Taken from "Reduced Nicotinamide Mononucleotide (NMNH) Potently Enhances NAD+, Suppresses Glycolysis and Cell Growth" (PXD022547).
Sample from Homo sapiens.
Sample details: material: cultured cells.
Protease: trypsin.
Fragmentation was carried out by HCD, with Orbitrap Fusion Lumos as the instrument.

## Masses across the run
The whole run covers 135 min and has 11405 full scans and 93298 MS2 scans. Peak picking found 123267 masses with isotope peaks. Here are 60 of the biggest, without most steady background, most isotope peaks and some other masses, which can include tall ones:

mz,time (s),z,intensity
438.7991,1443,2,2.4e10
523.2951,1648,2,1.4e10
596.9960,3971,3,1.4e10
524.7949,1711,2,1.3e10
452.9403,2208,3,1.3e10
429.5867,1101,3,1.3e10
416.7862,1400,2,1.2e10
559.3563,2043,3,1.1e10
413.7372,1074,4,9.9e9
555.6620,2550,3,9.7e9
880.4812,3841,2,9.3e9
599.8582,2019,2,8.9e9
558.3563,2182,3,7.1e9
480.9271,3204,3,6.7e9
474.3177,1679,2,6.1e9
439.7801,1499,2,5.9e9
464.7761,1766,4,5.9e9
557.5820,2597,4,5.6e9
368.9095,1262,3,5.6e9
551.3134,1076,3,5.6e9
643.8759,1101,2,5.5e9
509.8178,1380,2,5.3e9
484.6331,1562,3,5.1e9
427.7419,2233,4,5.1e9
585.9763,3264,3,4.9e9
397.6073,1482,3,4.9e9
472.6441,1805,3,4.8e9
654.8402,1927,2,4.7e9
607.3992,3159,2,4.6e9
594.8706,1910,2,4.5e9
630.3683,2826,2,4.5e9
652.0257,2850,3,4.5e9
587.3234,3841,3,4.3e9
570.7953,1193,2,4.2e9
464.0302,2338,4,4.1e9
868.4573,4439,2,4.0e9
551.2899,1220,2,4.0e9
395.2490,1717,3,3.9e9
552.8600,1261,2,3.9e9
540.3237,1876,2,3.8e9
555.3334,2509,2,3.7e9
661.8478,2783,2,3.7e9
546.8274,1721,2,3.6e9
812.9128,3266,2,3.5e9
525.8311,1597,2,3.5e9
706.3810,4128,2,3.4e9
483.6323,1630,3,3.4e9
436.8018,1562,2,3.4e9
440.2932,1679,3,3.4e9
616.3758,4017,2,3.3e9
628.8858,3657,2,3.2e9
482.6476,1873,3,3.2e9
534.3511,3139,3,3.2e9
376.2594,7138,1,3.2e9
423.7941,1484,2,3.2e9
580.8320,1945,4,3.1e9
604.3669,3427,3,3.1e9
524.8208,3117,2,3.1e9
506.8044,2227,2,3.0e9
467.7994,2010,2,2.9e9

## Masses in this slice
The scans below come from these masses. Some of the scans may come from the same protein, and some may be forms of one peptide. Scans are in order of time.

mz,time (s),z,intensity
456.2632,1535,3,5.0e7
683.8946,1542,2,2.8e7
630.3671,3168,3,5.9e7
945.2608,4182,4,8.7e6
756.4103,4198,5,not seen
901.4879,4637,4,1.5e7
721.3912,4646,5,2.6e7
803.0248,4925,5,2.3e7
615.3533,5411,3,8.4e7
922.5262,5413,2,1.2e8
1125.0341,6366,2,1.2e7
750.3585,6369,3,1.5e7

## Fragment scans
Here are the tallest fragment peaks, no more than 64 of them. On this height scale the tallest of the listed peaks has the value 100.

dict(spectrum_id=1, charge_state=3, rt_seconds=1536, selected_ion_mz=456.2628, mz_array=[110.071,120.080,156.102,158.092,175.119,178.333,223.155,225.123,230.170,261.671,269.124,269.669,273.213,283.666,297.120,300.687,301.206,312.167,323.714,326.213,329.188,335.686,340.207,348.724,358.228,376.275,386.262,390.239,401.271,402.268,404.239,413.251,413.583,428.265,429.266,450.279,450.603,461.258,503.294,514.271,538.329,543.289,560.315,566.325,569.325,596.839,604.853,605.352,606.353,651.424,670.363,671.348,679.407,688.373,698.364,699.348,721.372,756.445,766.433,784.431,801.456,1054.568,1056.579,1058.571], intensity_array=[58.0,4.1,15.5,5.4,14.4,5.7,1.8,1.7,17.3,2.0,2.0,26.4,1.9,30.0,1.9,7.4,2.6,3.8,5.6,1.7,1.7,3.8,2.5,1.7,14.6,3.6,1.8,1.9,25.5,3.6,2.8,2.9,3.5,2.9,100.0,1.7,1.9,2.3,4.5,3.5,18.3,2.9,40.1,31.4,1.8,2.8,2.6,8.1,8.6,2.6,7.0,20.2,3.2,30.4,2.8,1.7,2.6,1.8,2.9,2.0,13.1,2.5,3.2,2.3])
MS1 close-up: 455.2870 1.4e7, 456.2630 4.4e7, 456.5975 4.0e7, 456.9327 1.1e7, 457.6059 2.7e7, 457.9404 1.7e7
Possible sequences:
1. (tmt)-AGAHLQGGAK(lac)R - 0.75
From: Glyceraldehyde-3-phosphate dehydrogenase (GAPDH, P04406), if the peptide is right
Fragment annotation: Imm-H = 110.07; y1-NH3 = 158.09; y1 = 175.12; intact tag = 230.17; a1 = 273.21; b4^2+ = 283.67; b1 = 301.21; b5^2+ = 340.21; b2 = 358.23; a3 = 401.27; b6^2+ = 404.24; y3-H2O = 428.27; b3 = 429.27; b8^2+ = 461.26; y4 = 503.29; a4 = 538.33; y5-NH3 = 543.29; y5 = 560.32; b4 = 566.33; b10^2+ = 596.84; y6-NH3 = 671.35; b5 = 679.41; y6 = 688.37; y7-NH3 = 784.43; y7 = 801.46

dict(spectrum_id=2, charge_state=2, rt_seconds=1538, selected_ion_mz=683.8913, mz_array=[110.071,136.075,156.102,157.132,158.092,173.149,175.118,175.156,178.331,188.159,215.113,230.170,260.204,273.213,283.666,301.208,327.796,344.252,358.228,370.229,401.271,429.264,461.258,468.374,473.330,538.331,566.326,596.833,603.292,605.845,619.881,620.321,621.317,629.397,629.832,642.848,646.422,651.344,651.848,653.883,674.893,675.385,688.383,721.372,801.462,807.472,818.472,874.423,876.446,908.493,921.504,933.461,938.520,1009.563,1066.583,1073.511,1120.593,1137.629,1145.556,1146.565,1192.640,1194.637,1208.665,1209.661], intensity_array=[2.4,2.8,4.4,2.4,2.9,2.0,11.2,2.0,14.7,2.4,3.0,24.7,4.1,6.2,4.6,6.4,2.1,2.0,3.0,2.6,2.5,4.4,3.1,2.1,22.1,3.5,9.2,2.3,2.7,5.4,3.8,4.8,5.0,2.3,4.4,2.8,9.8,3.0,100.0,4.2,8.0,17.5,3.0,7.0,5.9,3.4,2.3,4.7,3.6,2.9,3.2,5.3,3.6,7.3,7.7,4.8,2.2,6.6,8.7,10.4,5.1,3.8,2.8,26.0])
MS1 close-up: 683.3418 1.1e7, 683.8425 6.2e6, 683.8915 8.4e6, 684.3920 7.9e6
Possible sequences:
1. (tmt)-AGAHLQGGAK(lac)R - 0.75
From: Glyceraldehyde-3-phosphate dehydrogenase (GAPDH, P04406), if the peptide is right
Fragment annotation: Imm-H = 110.07; y1-NH3 = 158.09; y1 = 175.12; intact tag = 230.17; a1 = 273.21; b1 = 301.21; b2 = 358.23; a3 = 401.27; b3 = 429.26; b8^2+ = 461.26; a4 = 538.33; b4 = 566.33; b10^2+ = 596.83; precursor-H2O^2+ = 674.89; precursor-NH3^2+ = 675.39; y6 = 688.38; y7 = 801.46; b6 = 807.47; b8 = 921.50; y8 = 938.52; y9 = 1009.56; y10 = 1066.58

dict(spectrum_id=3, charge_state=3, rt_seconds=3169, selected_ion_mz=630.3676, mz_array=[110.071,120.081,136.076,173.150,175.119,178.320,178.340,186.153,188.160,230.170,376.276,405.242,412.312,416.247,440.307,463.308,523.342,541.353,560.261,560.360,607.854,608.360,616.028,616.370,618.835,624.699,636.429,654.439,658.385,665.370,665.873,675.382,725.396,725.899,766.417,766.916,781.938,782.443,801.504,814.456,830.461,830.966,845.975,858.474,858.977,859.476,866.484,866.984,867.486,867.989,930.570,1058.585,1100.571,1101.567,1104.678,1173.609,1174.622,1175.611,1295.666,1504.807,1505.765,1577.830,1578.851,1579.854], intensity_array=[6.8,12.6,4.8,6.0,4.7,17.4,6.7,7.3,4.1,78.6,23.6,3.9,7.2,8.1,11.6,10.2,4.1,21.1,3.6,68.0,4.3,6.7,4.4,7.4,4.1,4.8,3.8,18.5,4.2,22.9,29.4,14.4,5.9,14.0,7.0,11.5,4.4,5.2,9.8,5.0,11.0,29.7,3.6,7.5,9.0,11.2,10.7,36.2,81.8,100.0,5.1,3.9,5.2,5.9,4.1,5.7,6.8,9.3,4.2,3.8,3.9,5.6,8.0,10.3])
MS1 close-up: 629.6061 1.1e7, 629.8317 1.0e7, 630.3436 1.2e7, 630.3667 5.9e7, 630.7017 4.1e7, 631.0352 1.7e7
Possible sequences:
1. (tmt)-PITIFQERDPSK(tmt) - 0.99
From: Glyceraldehyde-3-phosphate dehydrogenase (GAPDH, P04406)
Fragment annotation: Imm-F = 120.08; intact tag = 230.17; y1 = 376.28; a2 = 412.31; y5^2+ = 416.25; b2 = 440.31; y2 = 463.31; b3-H2O = 523.34; b3 = 541.35; y3 = 560.36; b8^2+ = 607.85; b4-H2O = 636.43; b4 = 654.44; b9^2+ = 665.37; y9-H2O^2+ = 665.87; y4 = 675.38; y10^2+ = 725.40; y11^2+ = 781.94; y11^2+ M+1 = 782.44; b5 = 801.50; y5-NH3 = 814.46

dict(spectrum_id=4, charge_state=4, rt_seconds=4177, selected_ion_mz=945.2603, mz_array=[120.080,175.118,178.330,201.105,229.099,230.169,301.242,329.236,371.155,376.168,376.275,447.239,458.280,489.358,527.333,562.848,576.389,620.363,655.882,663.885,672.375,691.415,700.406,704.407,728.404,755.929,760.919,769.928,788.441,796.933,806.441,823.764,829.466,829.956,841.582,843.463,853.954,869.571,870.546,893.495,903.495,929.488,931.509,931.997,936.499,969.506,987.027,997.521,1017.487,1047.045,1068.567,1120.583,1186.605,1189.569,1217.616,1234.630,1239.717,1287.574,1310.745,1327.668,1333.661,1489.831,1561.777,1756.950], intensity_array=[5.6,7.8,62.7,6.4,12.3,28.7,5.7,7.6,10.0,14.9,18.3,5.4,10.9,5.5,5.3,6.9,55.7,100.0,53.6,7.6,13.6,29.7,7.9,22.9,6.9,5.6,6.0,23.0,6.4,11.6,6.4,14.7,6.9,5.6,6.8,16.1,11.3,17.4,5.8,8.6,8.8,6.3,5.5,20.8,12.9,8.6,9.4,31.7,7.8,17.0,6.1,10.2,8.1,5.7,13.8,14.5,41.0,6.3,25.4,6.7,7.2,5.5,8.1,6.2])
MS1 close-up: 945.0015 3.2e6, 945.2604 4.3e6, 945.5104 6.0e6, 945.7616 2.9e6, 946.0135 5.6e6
Possible sequences:
1. (tmt)-RVIISAPSADAPMFVMGVNHEK(tmt)YDN(deam)SLK(tmt) - 0.98
From: Glyceraldehyde-3-phosphate dehydrogenase (GAPDH, P04406)
Fragment annotation: Imm-F = 120.08; int(PM-CO) = 201.11; int(PM) = 229.10; intact tag = 230.17; int(PSAD) = 371.16; int(PMF) = 376.17; y1 = 376.28; y2 = 489.36; b8^2+ = 527.33; b9^2+ = 562.85; y3 = 576.39; b10^2+ = 620.36; b11^2+ = 655.88; y7^2+ = 663.89; y4 = 691.42; b12^2+ = 704.41; y8^2+ = 728.40; b13-H2O^2+ = 760.92; b13^2+ = 769.93; y5-H2O = 788.44; y9^2+ = 796.93; y5 = 806.44; a6 = 841.58; b14^2+ = 843.46; y10^2+ = 853.95; b6 = 869.57; y11^2+ = 903.50; y12^2+ = 932.00; y6 = 969.51; b17^2+ = 987.03; y13^2+ = 997.52; y14^2+ = 1047.05; y15^2+ = 1120.58; b21-H2O^2+ = 1217.62; y17^2+ = 1234.63; b10 = 1239.72; b11 = 1310.75; y19^2+ = 1327.67

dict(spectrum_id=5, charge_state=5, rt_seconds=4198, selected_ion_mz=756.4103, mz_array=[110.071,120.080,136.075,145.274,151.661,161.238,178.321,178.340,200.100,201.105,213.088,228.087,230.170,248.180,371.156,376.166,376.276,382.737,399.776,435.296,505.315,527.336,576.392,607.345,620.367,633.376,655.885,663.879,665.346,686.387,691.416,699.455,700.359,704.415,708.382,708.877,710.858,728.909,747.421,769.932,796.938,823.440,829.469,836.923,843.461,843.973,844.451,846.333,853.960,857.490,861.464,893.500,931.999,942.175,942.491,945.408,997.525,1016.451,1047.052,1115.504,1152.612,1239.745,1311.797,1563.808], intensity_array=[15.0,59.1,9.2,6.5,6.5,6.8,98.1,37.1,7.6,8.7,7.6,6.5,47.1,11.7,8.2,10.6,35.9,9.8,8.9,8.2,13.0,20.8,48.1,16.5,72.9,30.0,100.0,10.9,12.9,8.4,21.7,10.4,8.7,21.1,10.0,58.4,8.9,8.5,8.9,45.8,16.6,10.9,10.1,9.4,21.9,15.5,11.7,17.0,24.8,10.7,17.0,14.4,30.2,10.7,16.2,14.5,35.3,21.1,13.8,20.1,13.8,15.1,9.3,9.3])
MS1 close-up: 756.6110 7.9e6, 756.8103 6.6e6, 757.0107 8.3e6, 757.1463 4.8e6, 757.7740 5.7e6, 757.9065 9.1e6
Same neutral mass as scan 4, at another charge and at about the same time. The peaks in common include scan 4's y3, y4, y7^2+, y9^2+, y10^2+, y12^2+, y13^2+ and y14^2+.
Possible sequences:
1. (tmt)-RVIISAPSADAPMFVMGVNHEK(tmt)YDN(deam)SLK(tmt) - 0.99
From: Glyceraldehyde-3-phosphate dehydrogenase (GAPDH, P04406)
Fragment annotation: Imm-H = 110.07; Imm-F = 120.08; Imm-Y = 136.08; intact tag = 230.17; int(PSAD) = 371.16; int(PMF) = 376.17; y1 = 376.28; b5^2+ = 399.78; b6^2+ = 435.30; b8^2+ = 527.34; y3 = 576.39; b10^2+ = 620.37; b11^2+ = 655.89; y7^2+ = 663.88; y13^3+ = 665.35; y4 = 691.42; b12^2+ = 704.42; b13^2+ = 769.93; y9^2+ = 796.94; y17^3+ = 823.44; b14^2+ = 843.46; y10^2+ = 853.96; y12^2+ = 932.00; y13^2+ = 997.53; y14^2+ = 1047.05; b10 = 1239.75

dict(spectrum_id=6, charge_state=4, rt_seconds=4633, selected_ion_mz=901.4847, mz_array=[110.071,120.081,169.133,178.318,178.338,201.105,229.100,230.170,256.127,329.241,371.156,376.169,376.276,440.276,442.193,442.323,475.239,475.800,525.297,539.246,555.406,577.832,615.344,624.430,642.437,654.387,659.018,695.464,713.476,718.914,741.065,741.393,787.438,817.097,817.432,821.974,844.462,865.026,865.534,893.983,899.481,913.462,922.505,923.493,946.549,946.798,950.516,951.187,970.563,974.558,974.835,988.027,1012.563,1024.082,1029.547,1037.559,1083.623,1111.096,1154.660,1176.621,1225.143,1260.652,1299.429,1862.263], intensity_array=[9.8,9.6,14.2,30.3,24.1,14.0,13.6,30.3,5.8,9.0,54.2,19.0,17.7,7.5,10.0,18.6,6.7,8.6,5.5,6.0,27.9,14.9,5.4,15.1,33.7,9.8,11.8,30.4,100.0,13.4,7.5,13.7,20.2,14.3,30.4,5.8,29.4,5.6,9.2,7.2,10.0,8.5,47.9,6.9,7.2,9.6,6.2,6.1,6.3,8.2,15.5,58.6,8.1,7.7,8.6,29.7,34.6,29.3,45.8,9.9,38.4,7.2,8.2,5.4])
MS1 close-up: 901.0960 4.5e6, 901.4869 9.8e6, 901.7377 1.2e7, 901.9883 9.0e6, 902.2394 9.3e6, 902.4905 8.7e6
Possible sequences:
1. (tmt)-VIISAPSADAPMFVMGVNHEK(tmt)YD(-h2o)NSLK(tmt) - 0.60
2. (tmt)-VIISAPSADAPMFVMGVNHEK(tmt)YDNS(-h2o)LK(tmt) - 0.20
Same sequence; the site is what is uncertain.
From: Glyceraldehyde-3-phosphate dehydrogenase (GAPDH, P04406)
Fragment annotation for the leading candidate: Imm-H = 110.07; Imm-F = 120.08; int(PM-CO) = 201.11; int(PM) = 229.10; intact tag = 230.17; int(SAP) = 256.13; b1 = 329.24; int(PSAD) = 371.16; int(PMF) = 376.17; y1 = 376.28; int(PSADA) = 442.19; b2 = 442.32; int(PMFV) = 475.24; y9^3+ = 525.30; int(PSADAP) = 539.25; b3 = 555.41; y12^3+ = 615.34; b4-H2O = 624.43; b4 = 642.44; y7^2+ = 654.39; y13^3+ = 659.02; b5-H2O = 695.46; b5 = 713.48; y8^2+ = 718.91; y15^3+ = 741.07; y15^3+ M+1 = 741.39; y17^3+ = 817.10; y17^3+ M+1 = 817.43; y10^2+ = 844.46; y12^2+ = 922.51; y6 = 950.52; y13^2+ = 988.03; y14^2+ = 1037.56; b9 = 1083.62; y15^2+ = 1111.10; b10 = 1154.66; y16^2+ = 1176.62; y17^2+ = 1225.14; y18^2+ = 1260.65

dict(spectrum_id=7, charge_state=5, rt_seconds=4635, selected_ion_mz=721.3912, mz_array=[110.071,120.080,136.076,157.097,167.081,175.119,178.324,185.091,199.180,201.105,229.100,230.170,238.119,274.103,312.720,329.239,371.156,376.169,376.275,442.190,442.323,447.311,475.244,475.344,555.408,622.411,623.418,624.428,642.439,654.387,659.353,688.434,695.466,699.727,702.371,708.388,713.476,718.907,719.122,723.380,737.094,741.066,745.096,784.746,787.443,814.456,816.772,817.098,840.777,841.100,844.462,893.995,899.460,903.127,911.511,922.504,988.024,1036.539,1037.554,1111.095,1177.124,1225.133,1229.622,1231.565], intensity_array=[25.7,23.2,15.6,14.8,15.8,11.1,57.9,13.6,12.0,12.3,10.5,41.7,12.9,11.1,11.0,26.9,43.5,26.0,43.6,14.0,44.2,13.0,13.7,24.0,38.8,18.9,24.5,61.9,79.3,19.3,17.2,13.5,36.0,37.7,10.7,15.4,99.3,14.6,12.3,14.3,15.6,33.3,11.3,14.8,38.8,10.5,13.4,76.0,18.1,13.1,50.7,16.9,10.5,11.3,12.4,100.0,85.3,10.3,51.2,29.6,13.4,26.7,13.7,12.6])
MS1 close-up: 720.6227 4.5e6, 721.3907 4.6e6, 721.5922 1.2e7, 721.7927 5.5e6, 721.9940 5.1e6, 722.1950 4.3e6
Possible sequences:
1. (tmt)-VIISAPSADAPMFVMGVNHEK(tmt)YD(-h2o)NSLK(tmt) - 0.60
2. (tmt)-VIISAPSADAPMFVMGVNHEK(tmt)YDNS(-h2o)LK(tmt) - 0.20
3. (tmt)-VIISAPSADAPMFVMGVNHE(-h2o)K(tmt)YDNSLK(tmt) - 0.05
Same sequence; the site is what is uncertain.
From: Glyceraldehyde-3-phosphate dehydrogenase (GAPDH, P04406)
Fragment annotation for the leading candidate: Imm-H = 110.07; Imm-F = 120.08; Imm-Y = 136.08; int(GV) = 157.10; int(PS-H2O) = 167.08; int(PS) = 185.09; int(PM-CO) = 201.11; int(PM) = 229.10; intact tag = 230.17; int(SAD) = 274.10; b1 = 329.24; int(PSAD) = 371.16; int(PMF) = 376.17; y1 = 376.28; int(PSADA) = 442.19; b2 = 442.32; b3 = 555.41; b4-H2O = 624.43; b4 = 642.44; y7^2+ = 654.39; b5-H2O = 695.47; b5 = 713.48; y8^2+ = 718.91; y15^3+ = 741.07; y16^3+ = 784.75; y5 = 787.44; y17^3+ = 817.10; y18^3+ = 840.78; y10^2+ = 844.46; y11^2+ = 894.00; y12^2+ = 922.50; y13^2+ = 988.02; y14^2+ = 1037.55; y15^2+ = 1111.10; y17^2+ = 1225.13

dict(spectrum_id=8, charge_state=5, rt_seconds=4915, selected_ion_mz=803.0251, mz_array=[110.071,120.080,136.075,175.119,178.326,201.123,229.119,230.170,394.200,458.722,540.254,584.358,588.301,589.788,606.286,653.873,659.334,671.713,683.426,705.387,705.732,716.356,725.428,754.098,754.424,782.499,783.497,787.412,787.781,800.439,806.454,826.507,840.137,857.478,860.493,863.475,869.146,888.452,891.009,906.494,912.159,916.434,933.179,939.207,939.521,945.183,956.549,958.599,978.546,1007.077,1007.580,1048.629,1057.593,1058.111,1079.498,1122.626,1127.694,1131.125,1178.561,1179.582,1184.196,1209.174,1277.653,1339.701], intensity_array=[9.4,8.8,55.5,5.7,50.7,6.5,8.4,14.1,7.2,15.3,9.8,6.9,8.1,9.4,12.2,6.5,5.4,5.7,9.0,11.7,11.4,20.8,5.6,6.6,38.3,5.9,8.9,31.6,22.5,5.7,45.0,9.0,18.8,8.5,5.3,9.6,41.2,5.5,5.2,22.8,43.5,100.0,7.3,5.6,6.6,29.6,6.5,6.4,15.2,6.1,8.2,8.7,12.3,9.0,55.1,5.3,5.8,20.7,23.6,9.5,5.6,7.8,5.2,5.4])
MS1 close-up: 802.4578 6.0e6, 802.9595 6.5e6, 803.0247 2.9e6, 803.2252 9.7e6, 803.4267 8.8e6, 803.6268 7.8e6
Possible sequences:
1. (tmt)-WGDAGAEYVVESTGVFTTMEK(tmt)AGAHLQGGAK(tmt)R - 0.99
From: Glyceraldehyde-3-phosphate dehydrogenase (GAPDH, P04406)
Fragment annotation: Imm-H = 110.07; Imm-F = 120.08; Imm-Y = 136.08; y1 = 175.12; int(VE-CO) = 201.12; int(VE) = 229.12; intact tag = 230.17; b3 = 588.30; b4 = 659.33; y15^3+ = 671.71; b5 = 716.36; y17^3+ = 754.42; y19^3+ = 806.45; y12^2+ = 826.51; y20^3+ = 840.14; y21^3+ = 869.15; y22^3+ = 912.16; b7 = 916.43; y23^3+ = 945.18; y14^2+ = 956.55; y7 = 958.60; y15^2+ = 1007.08; y15^2+ M+1 = 1007.58; y16^2+ = 1057.59; b8 = 1079.50; y17-NH3^2+ = 1122.63; y17^2+ = 1131.13; b9 = 1178.56; y19^2+ = 1209.17

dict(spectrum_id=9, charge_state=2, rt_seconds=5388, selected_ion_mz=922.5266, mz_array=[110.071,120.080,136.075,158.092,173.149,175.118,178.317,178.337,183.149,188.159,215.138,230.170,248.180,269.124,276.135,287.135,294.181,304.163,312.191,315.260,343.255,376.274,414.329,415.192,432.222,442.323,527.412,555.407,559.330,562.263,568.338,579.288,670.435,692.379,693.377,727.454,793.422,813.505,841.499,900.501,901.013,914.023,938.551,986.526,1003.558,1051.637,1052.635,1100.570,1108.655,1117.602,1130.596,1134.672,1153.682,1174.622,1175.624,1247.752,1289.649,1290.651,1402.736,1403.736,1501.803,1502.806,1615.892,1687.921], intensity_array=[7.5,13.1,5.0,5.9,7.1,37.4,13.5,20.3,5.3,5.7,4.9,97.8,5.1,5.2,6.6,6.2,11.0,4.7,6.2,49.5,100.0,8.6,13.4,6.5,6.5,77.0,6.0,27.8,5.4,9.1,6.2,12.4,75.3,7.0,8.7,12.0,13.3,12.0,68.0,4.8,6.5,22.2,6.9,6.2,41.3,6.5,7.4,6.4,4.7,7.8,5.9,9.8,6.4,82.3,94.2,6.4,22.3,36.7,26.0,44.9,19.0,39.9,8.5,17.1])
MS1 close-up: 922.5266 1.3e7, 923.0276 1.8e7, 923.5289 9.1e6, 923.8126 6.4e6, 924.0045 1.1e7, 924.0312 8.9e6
Possible sequences:
1. (tmt)-LVIN(deam)GNPITIFQER - 0.99
From: Glyceraldehyde-3-phosphate dehydrogenase (GAPDH, P04406)
Fragment annotation: Imm-F = 120.08; y1-NH3 = 158.09; y1 = 175.12; int(IT) = 215.14; intact tag = 230.17; int(GNP) = 269.12; int(FQ) = 276.14; y2-NH3 = 287.14; int(PIT-H2O) = 294.18; y2 = 304.16; int(PIT) = 312.19; a1 = 315.26; b1 = 343.26; a2 = 414.33; y3-NH3 = 415.19; y3 = 432.22; b2 = 442.32; a3 = 527.41; b3 = 555.41; y4-NH3 = 562.26; y4 = 579.29; b4 = 670.44; y5 = 692.38; b5 = 727.45; y6 = 793.42; a6 = 813.51; b6 = 841.50; precursor-NH3^2+ = 914.02; b7 = 938.55; y8-NH3 = 986.53; y8 = 1003.56; b8 = 1051.64; b8 M+1 = 1052.64; y9-NH3 = 1100.57; y9 = 1117.60; b9-H2O = 1134.67; y10 = 1174.62; y10 M+1 = 1175.62; b10-H2O = 1247.75; y11 = 1289.65; y12 = 1402.74; y13 = 1501.80

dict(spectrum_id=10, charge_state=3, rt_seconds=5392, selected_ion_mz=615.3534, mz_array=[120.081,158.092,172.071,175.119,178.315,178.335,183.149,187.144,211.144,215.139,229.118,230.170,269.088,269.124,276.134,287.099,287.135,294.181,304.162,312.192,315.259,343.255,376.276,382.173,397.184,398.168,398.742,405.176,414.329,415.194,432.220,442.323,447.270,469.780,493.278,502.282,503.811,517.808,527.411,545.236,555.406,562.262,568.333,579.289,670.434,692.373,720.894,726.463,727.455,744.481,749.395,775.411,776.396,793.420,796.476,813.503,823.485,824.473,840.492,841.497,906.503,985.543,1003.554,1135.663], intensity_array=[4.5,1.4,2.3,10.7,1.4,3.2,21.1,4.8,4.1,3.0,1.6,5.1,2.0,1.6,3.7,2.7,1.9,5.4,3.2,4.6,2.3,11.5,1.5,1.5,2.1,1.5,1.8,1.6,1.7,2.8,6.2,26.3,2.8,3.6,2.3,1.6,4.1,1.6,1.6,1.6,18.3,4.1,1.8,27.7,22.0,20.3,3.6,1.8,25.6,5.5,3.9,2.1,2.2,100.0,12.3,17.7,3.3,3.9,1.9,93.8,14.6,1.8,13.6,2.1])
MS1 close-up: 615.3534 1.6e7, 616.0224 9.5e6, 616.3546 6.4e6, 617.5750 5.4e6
Same neutral mass as scan 9, at another charge and at about the same time. The peaks in common include that scan's b6, y1, y2, y3, y4, y5, y6 and y8.
Possible sequences:
1. (tmt)-LVIN(deam)GNPITIFQER - 0.99
From: Glyceraldehyde-3-phosphate dehydrogenase (GAPDH, P04406)
Fragment annotation: Imm-F = 120.08; y1-NH3 = 158.09; int(GN) = 172.07; y1 = 175.12; int(PI-CO) = 183.15; int(IT-CO) = 187.14; int(PI) = 211.14; int(IT) = 215.14; int(IN(deam)) = 229.12; intact tag = 230.17; int(GNP) = 269.12; int(FQ) = 276.13; int(N(deam)GN) = 287.10; y2-NH3 = 287.14; int(PIT-H2O) = 294.18; y2 = 304.16; int(PIT) = 312.19; a1 = 315.26; b1 = 343.26; int(FQE) = 405.18; a2 = 414.33; y3-NH3 = 415.19; y3 = 432.22; b2 = 442.32; y8-H2O^2+ = 493.28; y8^2+ = 502.28; a3 = 527.41; b3 = 555.41; y4-NH3 = 562.26; y4 = 579.29; b4 = 670.43; y5 = 692.37; b5 = 727.46; y6-H2O = 775.41; y6-NH3 = 776.40; y6 = 793.42; a6 = 813.50; b6-H2O = 823.49; b6-NH3 = 824.47; b6 = 841.50; y7 = 906.50; y8-H2O = 985.54; y8 = 1003.55; b9-NH3 = 1135.66

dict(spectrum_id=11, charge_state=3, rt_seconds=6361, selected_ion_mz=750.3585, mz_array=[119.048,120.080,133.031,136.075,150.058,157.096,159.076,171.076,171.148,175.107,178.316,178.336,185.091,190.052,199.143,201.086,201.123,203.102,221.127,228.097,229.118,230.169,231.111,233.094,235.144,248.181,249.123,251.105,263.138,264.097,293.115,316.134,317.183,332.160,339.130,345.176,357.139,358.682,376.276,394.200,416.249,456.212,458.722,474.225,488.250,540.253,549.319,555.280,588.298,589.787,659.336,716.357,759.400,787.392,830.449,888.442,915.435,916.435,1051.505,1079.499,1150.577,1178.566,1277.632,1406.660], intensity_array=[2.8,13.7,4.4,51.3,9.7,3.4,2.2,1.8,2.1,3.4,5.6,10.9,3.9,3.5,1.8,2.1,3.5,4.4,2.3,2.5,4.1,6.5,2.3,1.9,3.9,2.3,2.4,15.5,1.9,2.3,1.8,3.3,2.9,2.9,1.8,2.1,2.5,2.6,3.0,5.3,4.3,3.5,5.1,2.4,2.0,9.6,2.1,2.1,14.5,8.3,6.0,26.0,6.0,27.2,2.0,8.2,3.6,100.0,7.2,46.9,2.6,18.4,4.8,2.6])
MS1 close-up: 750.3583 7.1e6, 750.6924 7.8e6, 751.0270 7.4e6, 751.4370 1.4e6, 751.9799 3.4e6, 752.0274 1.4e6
Against scan 8, this peptide measures about 1762.04 Da lighter. Recurring here: that scan's b3, b4, b5, b7, b8 and b9.
Possible sequences:
1. (tmt)-WGDAGAEYVVESTGVFTTM - 0.99
From: Glyceraldehyde-3-phosphate dehydrogenase (GAPDH, P04406)
Fragment annotation: Imm-F = 120.08; Imm-Y = 136.08; y1 = 150.06; int(GV) = 157.10; int(TG) = 159.08; int(VV-CO) = 171.15; int(TT-CO) = 175.11; int(TT-H2O) = 185.09; int(VV) = 199.14; int(AE) = 201.09; int(VE-CO) = 201.12; int(TT) = 203.10; int(FT-CO) = 221.13; int(VE) = 229.12; intact tag = 230.17; int(FT-H2O) = 231.11; y2-H2O = 233.09; int(YV-CO) = 235.14; int(FT) = 249.12; y2 = 251.11; int(YV) = 263.14; int(EY) = 293.12; int(STGV) = 345.18; b1 = 416.25; b3 = 588.30; b4 = 659.34; b5 = 716.36; a6 = 759.40; b6 = 787.39; a7 = 888.44; b7 = 916.44; a8 = 1051.51; b8 = 1079.50; a9 = 1150.58; b9 = 1178.57; b10 = 1277.63

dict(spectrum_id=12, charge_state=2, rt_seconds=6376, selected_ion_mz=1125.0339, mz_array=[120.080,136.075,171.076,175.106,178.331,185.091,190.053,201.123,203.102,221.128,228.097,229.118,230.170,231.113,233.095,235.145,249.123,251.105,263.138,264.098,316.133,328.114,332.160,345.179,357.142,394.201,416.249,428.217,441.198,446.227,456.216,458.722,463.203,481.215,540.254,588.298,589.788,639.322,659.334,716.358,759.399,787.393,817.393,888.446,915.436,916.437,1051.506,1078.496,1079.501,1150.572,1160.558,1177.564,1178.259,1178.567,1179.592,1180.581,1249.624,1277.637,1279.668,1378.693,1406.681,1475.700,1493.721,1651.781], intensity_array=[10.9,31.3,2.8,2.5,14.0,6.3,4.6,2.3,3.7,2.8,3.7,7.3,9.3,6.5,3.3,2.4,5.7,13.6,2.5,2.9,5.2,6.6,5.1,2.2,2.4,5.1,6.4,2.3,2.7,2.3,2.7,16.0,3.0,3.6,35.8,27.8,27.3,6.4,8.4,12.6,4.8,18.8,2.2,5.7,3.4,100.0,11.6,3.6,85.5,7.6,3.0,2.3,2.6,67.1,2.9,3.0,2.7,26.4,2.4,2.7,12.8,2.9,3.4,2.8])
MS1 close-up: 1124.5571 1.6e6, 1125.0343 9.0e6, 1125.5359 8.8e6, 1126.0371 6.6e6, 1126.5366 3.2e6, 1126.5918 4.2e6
The same neutral mass as scan 11, at another charge and at about the same time. Recurring here: that scan's b4, b5, b6, b7, b8, b9, b10 and y2.
Possible sequences:
1. (tmt)-WGDAGAEYVVESTGVFTTM - 0.99
From: Glyceraldehyde-3-phosphate dehydrogenase (GAPDH, P04406)
Fragment annotation: Imm-F = 120.08; Imm-Y = 136.08; int(TT-CO) = 175.11; int(TT-H2O) = 185.09; int(VE-CO) = 201.12; int(TT) = 203.10; int(FT-CO) = 221.13; int(VE) = 229.12; intact tag = 230.17; int(FT-H2O) = 231.11; y2-H2O = 233.10; int(YV-CO) = 235.15; int(FT) = 249.12; y2 = 251.11; int(YV) = 263.14; int(STGV) = 345.18; b1 = 416.25; y4-H2O = 481.22; b3 = 588.30; b4 = 659.33; b5 = 716.36; a6 = 759.40; b6 = 787.39; a7 = 888.45; b7 = 916.44; a8 = 1051.51; b8 = 1079.50; a9 = 1150.57; b9-H2O = 1160.56; b9 = 1178.57; b10 = 1277.64; a11 = 1378.69; b11 = 1406.68; b12-H2O = 1475.70; b12 = 1493.72; b14 = 1651.78

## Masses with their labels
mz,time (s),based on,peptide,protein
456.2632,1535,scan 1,(tmt)-AGAHLQGGAK(lac)R (uncertain),"GAPDH, if the peptide is right"
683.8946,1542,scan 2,(tmt)-AGAHLQGGAK(lac)R (uncertain),"GAPDH, if the peptide is right"
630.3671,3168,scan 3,(tmt)-PITIFQERDPSK(tmt),GAPDH
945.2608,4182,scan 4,(tmt)-RVIISAPSADAPMFVMGVNHEK(tmt)YDN(deam)SLK(tmt),GAPDH
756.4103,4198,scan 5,(tmt)-RVIISAPSADAPMFVMGVNHEK(tmt)YDN(deam)SLK(tmt),GAPDH
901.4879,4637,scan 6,(tmt)-VIISAPSADAPMFVMGVNHEK(tmt)YD(-h2o)NSLK(tmt) (site uncertain),GAPDH
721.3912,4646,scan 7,(tmt)-VIISAPSADAPMFVMGVNHEK(tmt)YD(-h2o)NSLK(tmt) (site uncertain),GAPDH
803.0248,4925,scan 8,(tmt)-WGDAGAEYVVESTGVFTTMEK(tmt)AGAHLQGGAK(tmt)R,GAPDH
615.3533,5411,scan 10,(tmt)-LVIN(deam)GNPITIFQER,GAPDH
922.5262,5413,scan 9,(tmt)-LVIN(deam)GNPITIFQER,GAPDH
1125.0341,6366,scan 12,(tmt)-WGDAGAEYVVESTGVFTTM,GAPDH
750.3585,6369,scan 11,(tmt)-WGDAGAEYVVESTGVFTTM,GAPDH

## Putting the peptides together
- Scans 3, 4, 5, 6, 7, 8, 9, 10, 11 and 12: 6 peptides of Glyceraldehyde-3-phosphate dehydrogenase (GAPDH, P04406). These scans cover residues 67-84 and 87-145 of its 335 residues. Scans 1 and 2 may belong here too.